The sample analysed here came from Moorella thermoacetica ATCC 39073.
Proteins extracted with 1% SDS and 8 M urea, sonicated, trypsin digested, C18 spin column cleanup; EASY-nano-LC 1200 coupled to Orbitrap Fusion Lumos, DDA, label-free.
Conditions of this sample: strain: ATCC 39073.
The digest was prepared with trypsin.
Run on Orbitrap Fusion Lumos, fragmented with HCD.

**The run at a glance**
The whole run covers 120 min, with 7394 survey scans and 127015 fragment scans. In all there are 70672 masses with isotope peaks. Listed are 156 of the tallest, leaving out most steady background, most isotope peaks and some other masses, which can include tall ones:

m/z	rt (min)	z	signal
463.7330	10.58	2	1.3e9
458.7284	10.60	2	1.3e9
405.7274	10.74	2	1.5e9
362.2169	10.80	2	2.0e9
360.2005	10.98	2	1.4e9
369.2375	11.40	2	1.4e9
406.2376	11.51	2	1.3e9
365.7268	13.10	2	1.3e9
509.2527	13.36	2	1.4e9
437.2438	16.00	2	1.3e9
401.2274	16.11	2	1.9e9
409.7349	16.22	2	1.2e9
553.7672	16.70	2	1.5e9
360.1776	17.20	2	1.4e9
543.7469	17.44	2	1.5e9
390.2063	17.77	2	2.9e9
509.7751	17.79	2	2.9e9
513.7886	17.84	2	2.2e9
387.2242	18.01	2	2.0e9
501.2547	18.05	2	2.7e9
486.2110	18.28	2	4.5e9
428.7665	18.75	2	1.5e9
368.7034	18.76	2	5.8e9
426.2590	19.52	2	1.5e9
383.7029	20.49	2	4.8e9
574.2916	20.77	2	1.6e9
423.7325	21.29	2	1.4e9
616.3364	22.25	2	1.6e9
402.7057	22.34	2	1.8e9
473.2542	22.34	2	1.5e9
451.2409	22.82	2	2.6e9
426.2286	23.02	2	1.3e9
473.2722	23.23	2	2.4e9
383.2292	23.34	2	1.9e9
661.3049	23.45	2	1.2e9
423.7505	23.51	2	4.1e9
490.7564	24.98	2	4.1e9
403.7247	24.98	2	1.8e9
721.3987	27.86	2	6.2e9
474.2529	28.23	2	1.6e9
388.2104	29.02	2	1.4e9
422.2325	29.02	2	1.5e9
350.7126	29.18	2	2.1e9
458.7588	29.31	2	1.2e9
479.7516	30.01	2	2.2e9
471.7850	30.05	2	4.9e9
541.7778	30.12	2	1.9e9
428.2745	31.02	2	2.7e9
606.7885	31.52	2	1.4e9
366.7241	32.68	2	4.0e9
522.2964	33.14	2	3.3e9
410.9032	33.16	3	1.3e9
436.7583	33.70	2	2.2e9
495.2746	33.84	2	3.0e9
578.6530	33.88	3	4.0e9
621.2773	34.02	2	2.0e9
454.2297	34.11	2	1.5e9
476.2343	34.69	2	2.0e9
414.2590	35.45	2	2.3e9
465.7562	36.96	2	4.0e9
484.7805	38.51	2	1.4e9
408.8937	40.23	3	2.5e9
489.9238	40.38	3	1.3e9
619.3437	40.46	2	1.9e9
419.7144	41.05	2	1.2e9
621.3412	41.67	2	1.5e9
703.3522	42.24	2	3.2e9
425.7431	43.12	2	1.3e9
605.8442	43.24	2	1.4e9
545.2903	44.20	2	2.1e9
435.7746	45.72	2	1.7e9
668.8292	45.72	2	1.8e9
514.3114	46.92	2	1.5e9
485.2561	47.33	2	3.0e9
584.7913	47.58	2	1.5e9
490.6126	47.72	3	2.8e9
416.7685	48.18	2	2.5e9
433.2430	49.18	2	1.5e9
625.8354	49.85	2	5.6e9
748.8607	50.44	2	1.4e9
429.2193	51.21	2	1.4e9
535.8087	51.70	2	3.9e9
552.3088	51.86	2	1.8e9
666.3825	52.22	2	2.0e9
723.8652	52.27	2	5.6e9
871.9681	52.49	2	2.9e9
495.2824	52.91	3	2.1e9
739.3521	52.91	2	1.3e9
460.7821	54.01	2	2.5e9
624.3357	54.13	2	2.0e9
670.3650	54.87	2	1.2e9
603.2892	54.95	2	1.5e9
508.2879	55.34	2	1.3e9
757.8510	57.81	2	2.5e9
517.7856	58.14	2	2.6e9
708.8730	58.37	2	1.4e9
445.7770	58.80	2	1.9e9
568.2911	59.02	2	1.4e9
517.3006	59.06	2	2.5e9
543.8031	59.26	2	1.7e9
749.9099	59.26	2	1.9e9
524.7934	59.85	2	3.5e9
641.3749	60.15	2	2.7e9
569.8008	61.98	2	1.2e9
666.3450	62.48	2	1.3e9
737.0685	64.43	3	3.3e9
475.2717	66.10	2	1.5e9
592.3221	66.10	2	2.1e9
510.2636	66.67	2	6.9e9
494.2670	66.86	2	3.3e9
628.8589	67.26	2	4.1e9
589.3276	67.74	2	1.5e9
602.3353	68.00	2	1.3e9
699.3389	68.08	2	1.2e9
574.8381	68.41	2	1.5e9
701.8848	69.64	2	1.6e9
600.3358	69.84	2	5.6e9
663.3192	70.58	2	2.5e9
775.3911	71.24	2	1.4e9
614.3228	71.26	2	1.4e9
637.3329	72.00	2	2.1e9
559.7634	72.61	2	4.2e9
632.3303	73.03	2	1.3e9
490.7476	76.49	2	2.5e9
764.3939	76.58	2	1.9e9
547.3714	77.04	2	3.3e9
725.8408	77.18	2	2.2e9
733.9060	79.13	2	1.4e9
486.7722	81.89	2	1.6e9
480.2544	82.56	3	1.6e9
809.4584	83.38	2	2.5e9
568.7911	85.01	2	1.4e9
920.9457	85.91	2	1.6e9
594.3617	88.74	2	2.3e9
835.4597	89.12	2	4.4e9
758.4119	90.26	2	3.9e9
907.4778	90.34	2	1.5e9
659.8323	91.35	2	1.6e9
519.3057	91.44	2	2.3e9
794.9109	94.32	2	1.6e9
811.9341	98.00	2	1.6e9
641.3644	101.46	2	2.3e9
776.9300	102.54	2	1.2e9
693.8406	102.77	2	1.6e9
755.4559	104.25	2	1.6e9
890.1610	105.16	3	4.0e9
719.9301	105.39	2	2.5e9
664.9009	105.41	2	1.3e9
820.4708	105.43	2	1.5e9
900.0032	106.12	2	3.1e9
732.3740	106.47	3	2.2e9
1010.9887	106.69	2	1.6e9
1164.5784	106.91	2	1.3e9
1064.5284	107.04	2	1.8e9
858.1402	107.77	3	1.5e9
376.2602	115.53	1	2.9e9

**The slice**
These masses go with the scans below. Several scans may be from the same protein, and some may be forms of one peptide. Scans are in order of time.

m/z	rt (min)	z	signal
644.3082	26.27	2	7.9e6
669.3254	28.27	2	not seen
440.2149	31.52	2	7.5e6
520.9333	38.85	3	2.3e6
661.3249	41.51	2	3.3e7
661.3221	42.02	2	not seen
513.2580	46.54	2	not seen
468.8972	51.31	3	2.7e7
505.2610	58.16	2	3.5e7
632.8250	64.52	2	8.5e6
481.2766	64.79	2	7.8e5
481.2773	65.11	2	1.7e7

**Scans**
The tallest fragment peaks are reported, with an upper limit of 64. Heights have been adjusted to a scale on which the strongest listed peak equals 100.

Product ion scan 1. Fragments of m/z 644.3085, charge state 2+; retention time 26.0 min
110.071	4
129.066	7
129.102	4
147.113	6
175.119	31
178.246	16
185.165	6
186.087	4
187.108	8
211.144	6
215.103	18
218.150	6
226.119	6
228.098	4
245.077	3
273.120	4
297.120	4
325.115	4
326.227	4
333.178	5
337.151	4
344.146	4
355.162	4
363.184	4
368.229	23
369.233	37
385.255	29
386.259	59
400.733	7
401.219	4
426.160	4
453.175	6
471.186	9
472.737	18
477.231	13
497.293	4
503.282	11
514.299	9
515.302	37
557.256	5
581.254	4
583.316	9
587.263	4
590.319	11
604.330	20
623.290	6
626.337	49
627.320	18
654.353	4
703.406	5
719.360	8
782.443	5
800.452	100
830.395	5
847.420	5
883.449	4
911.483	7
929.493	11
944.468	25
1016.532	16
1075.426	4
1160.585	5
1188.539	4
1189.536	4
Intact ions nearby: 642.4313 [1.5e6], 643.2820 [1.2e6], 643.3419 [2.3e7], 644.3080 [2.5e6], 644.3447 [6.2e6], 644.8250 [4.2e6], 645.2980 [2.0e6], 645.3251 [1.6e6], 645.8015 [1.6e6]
What it could be: unknown

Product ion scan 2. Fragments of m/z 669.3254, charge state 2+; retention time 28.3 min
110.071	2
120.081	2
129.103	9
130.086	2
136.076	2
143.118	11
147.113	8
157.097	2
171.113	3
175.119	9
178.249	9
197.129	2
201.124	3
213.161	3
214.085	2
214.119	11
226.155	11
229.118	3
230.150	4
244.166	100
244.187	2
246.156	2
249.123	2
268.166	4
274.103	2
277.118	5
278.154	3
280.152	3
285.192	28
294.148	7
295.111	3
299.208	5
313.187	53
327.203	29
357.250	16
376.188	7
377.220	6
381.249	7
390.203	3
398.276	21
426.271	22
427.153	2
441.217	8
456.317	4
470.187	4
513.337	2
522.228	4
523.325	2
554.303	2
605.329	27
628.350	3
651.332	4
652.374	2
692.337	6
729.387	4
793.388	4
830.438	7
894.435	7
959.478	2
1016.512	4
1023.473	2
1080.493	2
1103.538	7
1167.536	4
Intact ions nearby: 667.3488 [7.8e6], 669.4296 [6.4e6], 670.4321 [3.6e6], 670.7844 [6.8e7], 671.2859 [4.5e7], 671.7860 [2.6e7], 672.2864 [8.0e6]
What it could be:
1) GISGETTGEM(ox)LAR (confidence 90%)
Ion assignments: 143.12 (a2); 171.11 (b2); 175.12 (y1); 230.15 (a3); 246.16 (y2); 692.34 (y6); 729.39 (y7-CH4SO); 793.39 (y7); 830.44 (y8-CH4SO); 894.44 (y8); 959.48 (y9-CH4SO); 1023.47 (y9); 1080.49 (y10); 1103.54 (y11-CH4SO); 1167.54 (y11)

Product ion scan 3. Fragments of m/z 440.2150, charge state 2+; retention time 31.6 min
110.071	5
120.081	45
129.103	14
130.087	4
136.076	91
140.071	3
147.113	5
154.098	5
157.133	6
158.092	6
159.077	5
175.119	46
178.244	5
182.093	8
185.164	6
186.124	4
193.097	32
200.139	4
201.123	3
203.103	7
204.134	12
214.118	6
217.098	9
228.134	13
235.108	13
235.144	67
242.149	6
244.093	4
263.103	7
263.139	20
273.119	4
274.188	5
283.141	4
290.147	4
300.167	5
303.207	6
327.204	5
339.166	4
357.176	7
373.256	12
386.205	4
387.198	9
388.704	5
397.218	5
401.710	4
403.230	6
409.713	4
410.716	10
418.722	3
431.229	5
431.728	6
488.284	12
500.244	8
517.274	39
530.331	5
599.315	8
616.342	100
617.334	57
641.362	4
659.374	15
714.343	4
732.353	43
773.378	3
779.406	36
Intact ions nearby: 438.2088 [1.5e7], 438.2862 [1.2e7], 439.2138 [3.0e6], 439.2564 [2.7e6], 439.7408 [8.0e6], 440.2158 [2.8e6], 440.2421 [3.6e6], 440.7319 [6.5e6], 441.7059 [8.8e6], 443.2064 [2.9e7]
What it could be:
1) FDEDVVR (confidence 99%)
Ion assignments: 120.08 (imm F); 158.09 (y1-NH3); 175.12 (y1); 235.11 (a2); 263.10 (b2); 274.19 (y2); 373.26 (y3); 488.28 (y4); 599.32 (y5-H2O); 714.34 (y6-H2O); 732.35 (y6)

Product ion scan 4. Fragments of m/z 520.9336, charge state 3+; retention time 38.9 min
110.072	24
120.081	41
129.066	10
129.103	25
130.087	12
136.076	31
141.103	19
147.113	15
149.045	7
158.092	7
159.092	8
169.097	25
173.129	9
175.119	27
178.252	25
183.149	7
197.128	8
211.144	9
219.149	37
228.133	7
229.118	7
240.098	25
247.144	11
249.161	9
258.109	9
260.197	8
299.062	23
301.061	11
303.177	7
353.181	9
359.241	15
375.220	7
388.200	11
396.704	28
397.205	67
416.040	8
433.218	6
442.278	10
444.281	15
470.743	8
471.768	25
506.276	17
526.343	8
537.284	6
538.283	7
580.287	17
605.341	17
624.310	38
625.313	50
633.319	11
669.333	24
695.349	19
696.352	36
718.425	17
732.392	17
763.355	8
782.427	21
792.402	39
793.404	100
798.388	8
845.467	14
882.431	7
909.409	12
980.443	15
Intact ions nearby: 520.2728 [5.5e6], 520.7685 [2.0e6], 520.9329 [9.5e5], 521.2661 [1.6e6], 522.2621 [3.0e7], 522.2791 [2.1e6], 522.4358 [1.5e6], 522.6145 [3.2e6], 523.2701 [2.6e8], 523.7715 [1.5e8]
What it could be:
1) REFFVDDAHPSIK (confidence 90%)
Ion assignments: 110.07 (imm H); 120.08 (imm F); 129.10 (y1-H2O); 130.09 (y1-NH3); 147.11 (y1); 260.20 (y2); 433.22 (b3); 444.28 (y4); 580.29 (b4); 882.43 (y8); 909.41 (b7); 980.44 (b8)
Probably mixed in: VFPASYAAGR/2 at m/z 519.77, with 175.12 (y1); 247.14 (b2); 303.18 (y3); 624.31 (y6); 695.35 (y7); 792.40 (y8)

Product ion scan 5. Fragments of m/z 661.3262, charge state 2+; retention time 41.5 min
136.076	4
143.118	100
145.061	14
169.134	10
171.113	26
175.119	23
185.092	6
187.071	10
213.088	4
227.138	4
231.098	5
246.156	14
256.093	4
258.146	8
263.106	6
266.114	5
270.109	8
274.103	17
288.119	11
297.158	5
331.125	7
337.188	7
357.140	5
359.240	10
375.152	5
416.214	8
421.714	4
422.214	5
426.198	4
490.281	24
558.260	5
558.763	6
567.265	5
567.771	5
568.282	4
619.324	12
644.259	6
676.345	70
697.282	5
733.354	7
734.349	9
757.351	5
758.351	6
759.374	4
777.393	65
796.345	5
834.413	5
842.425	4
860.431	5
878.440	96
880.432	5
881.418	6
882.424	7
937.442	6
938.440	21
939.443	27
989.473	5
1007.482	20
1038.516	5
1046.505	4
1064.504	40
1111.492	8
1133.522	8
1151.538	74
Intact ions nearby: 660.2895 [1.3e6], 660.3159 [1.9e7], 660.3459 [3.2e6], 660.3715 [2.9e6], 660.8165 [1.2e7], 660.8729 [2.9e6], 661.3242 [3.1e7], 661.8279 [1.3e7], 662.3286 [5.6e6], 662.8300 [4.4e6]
Compared with scan 2, this peptide measures about 16.00 Da lighter. Recurring here: that scan's b2, y1 and y2. Shifted by that mass: scan 2's y6 to 676.35, y7 to 777.39, y8 to 878.44, y9 to 1007.48, y10 to 1064.50.
What it could be:
1) GISGETTGEMLAR (confidence 99%)
Ion assignments: 143.12 (a2); 145.06 (internal-SG); 171.11 (b2); 175.12 (y1); 187.07 (internal-GE); 213.09 (internal-ET-H2O); 231.10 (internal-ET); 246.16 (y2); 256.09 (internal-SGE-H2O); 258.15 (b3); 270.11 (internal-GET-H2O); 274.10 (internal-SGE); 288.12 (internal-GET); 297.16 (b4-H2O); 359.24 (y3); 375.15 (internal-SGET); 426.20 (b5-H2O); 490.28 (y4); 567.27 (y11-H2O++); 567.77 (y11-H2O++ M+1); 619.32 (y5); 676.35 (y6); 777.39 (y7); 860.43 (y8-H2O); 878.44 (y8); 989.47 (y9-H2O); 1007.48 (y9); 1064.50 (y10); 1133.52 (y11-H2O); 1151.54 (y11)

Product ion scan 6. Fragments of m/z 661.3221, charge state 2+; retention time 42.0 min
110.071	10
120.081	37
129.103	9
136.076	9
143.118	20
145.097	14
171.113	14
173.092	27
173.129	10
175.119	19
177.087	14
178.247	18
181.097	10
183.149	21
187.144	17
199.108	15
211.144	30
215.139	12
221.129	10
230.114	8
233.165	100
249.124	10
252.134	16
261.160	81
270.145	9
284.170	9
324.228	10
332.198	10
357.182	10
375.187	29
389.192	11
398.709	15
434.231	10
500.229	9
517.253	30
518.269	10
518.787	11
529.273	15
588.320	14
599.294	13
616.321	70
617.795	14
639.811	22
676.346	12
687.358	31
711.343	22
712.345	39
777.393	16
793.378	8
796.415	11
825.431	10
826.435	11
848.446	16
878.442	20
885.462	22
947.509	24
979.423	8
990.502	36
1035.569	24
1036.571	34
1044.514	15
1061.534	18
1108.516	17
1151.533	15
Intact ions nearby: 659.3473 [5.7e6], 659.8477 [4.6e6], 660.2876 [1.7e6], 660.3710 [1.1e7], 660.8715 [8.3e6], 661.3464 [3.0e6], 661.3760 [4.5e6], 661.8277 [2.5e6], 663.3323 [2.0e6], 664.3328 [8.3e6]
The same precursor as scan 5. Recurring here: scan 5's b2, y1, y6, y7, y8 and y11.
What it could be:
1) GISGETTGEMLAR (confidence 90%)
Ion assignments: 143.12 (a2); 171.11 (b2); 175.12 (y1); 676.35 (y6); 777.39 (y7); 878.44 (y8); 1151.53 (y11)

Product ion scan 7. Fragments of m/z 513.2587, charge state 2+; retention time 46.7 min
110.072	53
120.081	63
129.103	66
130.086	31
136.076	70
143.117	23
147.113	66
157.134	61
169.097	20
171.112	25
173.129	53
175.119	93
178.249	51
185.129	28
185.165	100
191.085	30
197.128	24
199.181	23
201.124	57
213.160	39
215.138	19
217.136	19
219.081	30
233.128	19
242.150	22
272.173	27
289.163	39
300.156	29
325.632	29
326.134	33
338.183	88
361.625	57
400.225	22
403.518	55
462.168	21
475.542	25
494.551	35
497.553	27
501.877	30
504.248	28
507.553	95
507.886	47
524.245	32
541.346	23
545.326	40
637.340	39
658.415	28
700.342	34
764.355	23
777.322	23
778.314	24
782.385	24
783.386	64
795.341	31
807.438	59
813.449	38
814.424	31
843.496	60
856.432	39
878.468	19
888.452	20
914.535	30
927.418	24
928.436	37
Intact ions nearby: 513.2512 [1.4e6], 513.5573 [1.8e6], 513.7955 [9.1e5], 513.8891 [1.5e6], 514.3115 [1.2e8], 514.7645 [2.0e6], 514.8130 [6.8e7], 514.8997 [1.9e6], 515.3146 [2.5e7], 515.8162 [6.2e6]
What it could be:
1) M(ox)AGLLADYR (confidence 99%)
Ion assignments: 136.08 (imm Y); 175.12 (y1); 191.09 (a2); 219.08 (b2); 338.18 (y2); 504.25 (prec-H2O++); 524.25 (y4); 807.44 (y7); 878.47 (y8)

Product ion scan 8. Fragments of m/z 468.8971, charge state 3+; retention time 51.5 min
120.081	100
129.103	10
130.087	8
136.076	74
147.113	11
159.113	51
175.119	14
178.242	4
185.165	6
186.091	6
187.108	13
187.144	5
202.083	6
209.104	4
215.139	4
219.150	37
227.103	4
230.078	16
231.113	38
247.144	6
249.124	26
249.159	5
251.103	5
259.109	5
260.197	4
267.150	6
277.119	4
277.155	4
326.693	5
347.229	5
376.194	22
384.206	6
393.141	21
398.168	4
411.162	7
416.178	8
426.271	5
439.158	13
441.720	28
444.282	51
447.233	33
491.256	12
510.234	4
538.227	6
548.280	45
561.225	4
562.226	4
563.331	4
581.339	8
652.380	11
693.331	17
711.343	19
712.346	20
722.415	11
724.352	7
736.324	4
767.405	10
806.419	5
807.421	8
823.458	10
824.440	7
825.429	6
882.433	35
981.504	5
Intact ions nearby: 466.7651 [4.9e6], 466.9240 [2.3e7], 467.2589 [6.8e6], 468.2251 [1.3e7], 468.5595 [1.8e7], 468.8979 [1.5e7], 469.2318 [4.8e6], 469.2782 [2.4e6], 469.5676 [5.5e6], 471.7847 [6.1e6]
Relative to scan 4, this peptide measures about 156.11 Da lighter. Shared peaks include scan 4's y1, y2, y4 and y8.
What it could be:
1) EFFVDDAHPSIK (confidence 99%)
Ion assignments: 120.08 (imm F); 129.10 (y1-H2O); 130.09 (y1-NH3); 147.11 (y1); 249.12 (a2); 259.11 (b2-H2O); 260.20 (y2); 277.12 (b2); 326.69 (y6++); 347.23 (y3); 384.21 (y7++); 426.27 (y4-H2O); 439.16 (internal-DDAH); 441.72 (y8++); 444.28 (y4); 491.26 (y9++); 563.33 (y5-H2O); 581.34 (y5); 652.38 (y6); 767.41 (y7); 882.43 (y8); 981.50 (y9)

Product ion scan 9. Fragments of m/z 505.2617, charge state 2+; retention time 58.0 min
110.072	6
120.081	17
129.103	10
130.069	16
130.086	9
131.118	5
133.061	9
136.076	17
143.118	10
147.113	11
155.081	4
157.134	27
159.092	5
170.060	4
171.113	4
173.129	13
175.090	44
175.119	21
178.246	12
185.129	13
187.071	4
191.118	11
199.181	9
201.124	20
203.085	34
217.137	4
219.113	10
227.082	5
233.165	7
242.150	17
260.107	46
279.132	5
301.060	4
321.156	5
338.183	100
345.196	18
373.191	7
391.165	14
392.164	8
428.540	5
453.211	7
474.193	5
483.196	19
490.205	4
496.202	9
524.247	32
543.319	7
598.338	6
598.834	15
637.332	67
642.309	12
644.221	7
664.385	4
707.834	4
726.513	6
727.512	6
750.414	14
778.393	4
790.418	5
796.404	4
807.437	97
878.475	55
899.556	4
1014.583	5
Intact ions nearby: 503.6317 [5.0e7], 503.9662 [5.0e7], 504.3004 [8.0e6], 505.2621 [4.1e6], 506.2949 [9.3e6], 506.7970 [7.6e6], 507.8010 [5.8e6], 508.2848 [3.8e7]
Compared with scan 7, this peptide measures about 15.99 Da lighter. Recurring here: scan 7's y1, y2, y4, y7 and y8. Shifted by that mass: that scan's b2 to 203.09.
What it could be:
1) MAGLLADYR (confidence 99%)
Ion assignments: 136.08 (imm Y); 143.12 (internal-GL-CO); 157.13 (internal-LA-CO); 171.11 (internal-GL); 175.09 (a2); 175.12 (y1); 185.13 (internal-LA); 187.07 (internal-AD); 203.09 (b2); 242.15 (internal-AGL); 260.11 (b3); 321.16 (y2-NH3); 338.18 (y2); 345.20 (a4); 373.19 (b4); 453.21 (y3); 524.25 (y4); 637.33 (y5); 750.41 (y6); 807.44 (y7); 878.48 (y8)

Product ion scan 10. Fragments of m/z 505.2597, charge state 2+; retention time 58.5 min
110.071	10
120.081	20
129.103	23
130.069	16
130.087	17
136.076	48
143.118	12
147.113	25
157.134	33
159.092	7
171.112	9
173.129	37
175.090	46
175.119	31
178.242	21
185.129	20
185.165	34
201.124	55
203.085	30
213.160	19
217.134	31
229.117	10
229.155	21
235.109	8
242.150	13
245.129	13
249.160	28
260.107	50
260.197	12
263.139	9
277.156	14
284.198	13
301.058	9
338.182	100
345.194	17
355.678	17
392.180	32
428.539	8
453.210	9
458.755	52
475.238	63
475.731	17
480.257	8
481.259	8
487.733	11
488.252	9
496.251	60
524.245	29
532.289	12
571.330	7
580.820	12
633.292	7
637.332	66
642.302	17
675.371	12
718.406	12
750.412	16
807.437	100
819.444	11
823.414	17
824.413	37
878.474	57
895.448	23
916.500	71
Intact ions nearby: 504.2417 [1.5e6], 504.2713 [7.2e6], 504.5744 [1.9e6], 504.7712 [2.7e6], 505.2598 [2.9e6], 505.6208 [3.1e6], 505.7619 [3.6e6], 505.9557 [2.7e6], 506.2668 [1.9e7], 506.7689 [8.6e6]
Same precursor as scan 9. Recurring here: that scan's y1, y2, y3, y4, y5, y6, y7 and y8.
What it could be:
1) MAGLLADYR (confidence 99%)
Ion assignments: 136.08 (imm Y); 175.09 (a2); 175.12 (y1); 203.09 (b2); 242.15 (internal-AGL); 260.11 (b3); 338.18 (y2); 453.21 (y3); 496.25 (prec-H2O++); 524.25 (y4); 637.33 (y5); 750.41 (y6); 807.44 (y7); 878.47 (y8)
Probably mixed in: VLAAPFPTFGNKPR/3 at m/z 505.62, with 213.16 (b2); 284.20 (b3); 571.33 (y5); 819.44 (y7); 916.50 (y8)

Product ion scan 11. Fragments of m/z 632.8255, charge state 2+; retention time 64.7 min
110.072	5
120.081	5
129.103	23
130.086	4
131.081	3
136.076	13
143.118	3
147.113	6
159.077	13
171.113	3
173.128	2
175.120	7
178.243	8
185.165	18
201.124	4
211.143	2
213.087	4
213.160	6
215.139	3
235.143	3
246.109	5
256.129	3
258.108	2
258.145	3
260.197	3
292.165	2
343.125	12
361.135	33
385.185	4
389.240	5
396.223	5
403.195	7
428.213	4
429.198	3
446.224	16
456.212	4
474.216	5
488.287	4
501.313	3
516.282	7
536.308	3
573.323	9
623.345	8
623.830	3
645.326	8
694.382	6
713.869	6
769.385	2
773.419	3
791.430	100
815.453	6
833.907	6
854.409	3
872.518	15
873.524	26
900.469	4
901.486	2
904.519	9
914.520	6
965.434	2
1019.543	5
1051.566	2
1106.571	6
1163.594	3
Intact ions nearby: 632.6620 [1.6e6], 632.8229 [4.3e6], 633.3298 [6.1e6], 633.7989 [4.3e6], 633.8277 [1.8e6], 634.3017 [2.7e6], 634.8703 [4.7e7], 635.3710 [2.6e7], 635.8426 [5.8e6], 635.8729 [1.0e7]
What it could be:
1) TGSDIPASFLEK (confidence 99%)
Ion assignments: 120.08 (imm F); 129.10 (y1-H2O); 130.09 (y1-NH3); 131.08 (a2); 147.11 (y1); 159.08 (b2); 211.14 (internal-IP); 246.11 (b3); 256.13 (internal-PAS); 258.15 (y2-H2O); 343.13 (b4-H2O); 361.14 (b4); 389.24 (y3); 396.22 (y7++); 403.20 (internal-PASF); 446.22 (a5); 456.21 (b5-H2O); 474.22 (b5); 516.28 (internal-PASFL); 536.31 (y4); 623.35 (y5); 645.33 (internal-PASFLE); 694.38 (y6); 773.42 (y7-H2O); 791.43 (y7); 904.52 (y8); 1019.54 (y9); 1106.57 (y10); 1163.59 (y11)

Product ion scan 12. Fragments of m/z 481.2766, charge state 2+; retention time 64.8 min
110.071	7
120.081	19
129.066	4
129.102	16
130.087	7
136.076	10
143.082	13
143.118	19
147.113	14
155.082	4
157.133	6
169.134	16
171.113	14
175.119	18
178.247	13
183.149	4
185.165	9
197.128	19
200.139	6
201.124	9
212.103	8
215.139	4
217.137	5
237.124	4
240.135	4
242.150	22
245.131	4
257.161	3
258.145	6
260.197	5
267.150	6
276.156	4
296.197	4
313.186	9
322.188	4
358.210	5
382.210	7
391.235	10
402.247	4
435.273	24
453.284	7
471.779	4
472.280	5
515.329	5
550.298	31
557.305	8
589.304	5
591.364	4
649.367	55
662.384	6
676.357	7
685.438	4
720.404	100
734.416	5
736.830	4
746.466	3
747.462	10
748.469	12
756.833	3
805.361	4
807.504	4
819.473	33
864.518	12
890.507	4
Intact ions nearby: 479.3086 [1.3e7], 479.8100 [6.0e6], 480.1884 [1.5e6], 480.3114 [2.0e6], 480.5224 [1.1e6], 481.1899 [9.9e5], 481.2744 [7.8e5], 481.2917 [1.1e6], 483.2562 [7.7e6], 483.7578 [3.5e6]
What it could be:
1) AAVAVDLFR (confidence 99%)
Ion assignments: 120.08 (imm F); 143.08 (b2); 143.12 (internal-AV-CO); 171.11 (internal-AV); 175.12 (y1); 242.15 (b3); 313.19 (b4); 322.19 (y2); 435.27 (y3); 550.30 (y4); 649.37 (y5); 720.40 (y6); 819.47 (y7); 890.51 (y8)

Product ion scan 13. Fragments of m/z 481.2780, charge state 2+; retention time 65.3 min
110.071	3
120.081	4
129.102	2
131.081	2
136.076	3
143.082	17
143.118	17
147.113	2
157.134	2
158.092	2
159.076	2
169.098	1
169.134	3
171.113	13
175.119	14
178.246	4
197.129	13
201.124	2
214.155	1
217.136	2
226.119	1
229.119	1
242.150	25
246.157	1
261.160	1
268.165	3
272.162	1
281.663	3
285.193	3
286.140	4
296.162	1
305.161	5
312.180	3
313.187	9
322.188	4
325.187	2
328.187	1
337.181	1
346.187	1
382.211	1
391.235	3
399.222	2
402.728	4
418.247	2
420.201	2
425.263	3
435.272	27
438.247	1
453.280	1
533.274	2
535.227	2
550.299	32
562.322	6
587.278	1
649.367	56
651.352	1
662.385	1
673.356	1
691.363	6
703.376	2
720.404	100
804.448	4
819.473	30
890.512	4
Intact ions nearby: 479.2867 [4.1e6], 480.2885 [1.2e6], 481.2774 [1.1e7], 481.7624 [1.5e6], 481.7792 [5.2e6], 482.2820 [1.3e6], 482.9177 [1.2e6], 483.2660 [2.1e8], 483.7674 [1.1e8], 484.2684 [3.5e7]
Same precursor as scan 12 and at about the same time. Recurring here: that scan's y1, y2, y3, y4, y5, y6, y7 and y8.
What it could be:
1) AAVAVDLFR (confidence 99%)
Ion assignments: 120.08 (imm F); 143.08 (b2); 143.12 (internal-AV-CO); 158.09 (y1-NH3); 171.11 (internal-AV); 175.12 (y1); 201.12 (internal-DL-CO); 214.16 (a3); 229.12 (internal-DL); 242.15 (b3); 261.16 (internal-LF); 285.19 (a4); 286.14 (internal-AVD); 305.16 (y2-NH3); 313.19 (b4); 322.19 (y2); 325.19 (y5++); 328.19 (internal-VDL); 399.22 (internal-AVDL); 418.25 (y3-NH3); 435.27 (y3); 533.27 (y4-NH3); 550.30 (y4); 649.37 (y5); 703.38 (y6-NH3); 720.40 (y6); 819.47 (y7); 890.51 (y8)

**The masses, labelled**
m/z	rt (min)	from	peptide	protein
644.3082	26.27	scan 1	unlabelled	-
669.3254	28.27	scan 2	GISGETTGEM(ox)LAR	Lipolytic enzyme, G-D-S-L (Q2RHS1)
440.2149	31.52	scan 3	FDEDVVR	Lipolytic enzyme, G-D-S-L (Q2RHS1)
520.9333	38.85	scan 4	REFFVDDAHPSIK	Lipolytic enzyme, G-D-S-L (Q2RHS1)
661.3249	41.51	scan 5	GISGETTGEMLAR	Lipolytic enzyme, G-D-S-L (Q2RHS1)
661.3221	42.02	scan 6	GISGETTGEMLAR	Lipolytic enzyme, G-D-S-L (Q2RHS1)
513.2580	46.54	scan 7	M(ox)AGLLADYR	Lipolytic enzyme, G-D-S-L (Q2RHS1)
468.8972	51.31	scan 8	EFFVDDAHPSIK	Lipolytic enzyme, G-D-S-L (Q2RHS1)
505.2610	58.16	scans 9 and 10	MAGLLADYR	Lipolytic enzyme, G-D-S-L (Q2RHS1)
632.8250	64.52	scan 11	TGSDIPASFLEK	Lipolytic enzyme, G-D-S-L (Q2RHS1)
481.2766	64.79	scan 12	AAVAVDLFR	Lipolytic enzyme, G-D-S-L (Q2RHS1)
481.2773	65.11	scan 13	AAVAVDLFR	Lipolytic enzyme, G-D-S-L (Q2RHS1)

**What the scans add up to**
- Scans 2, 3, 4, 5, 6, 7, 8, 9, 10, 11, 12 and 13: 7 peptides of Lipolytic enzyme, G-D-S-L (Moth_1716, Q2RHS1). These scans cover residues 41-60, 113-133, 164-176 and 182-190 of its 194 residues.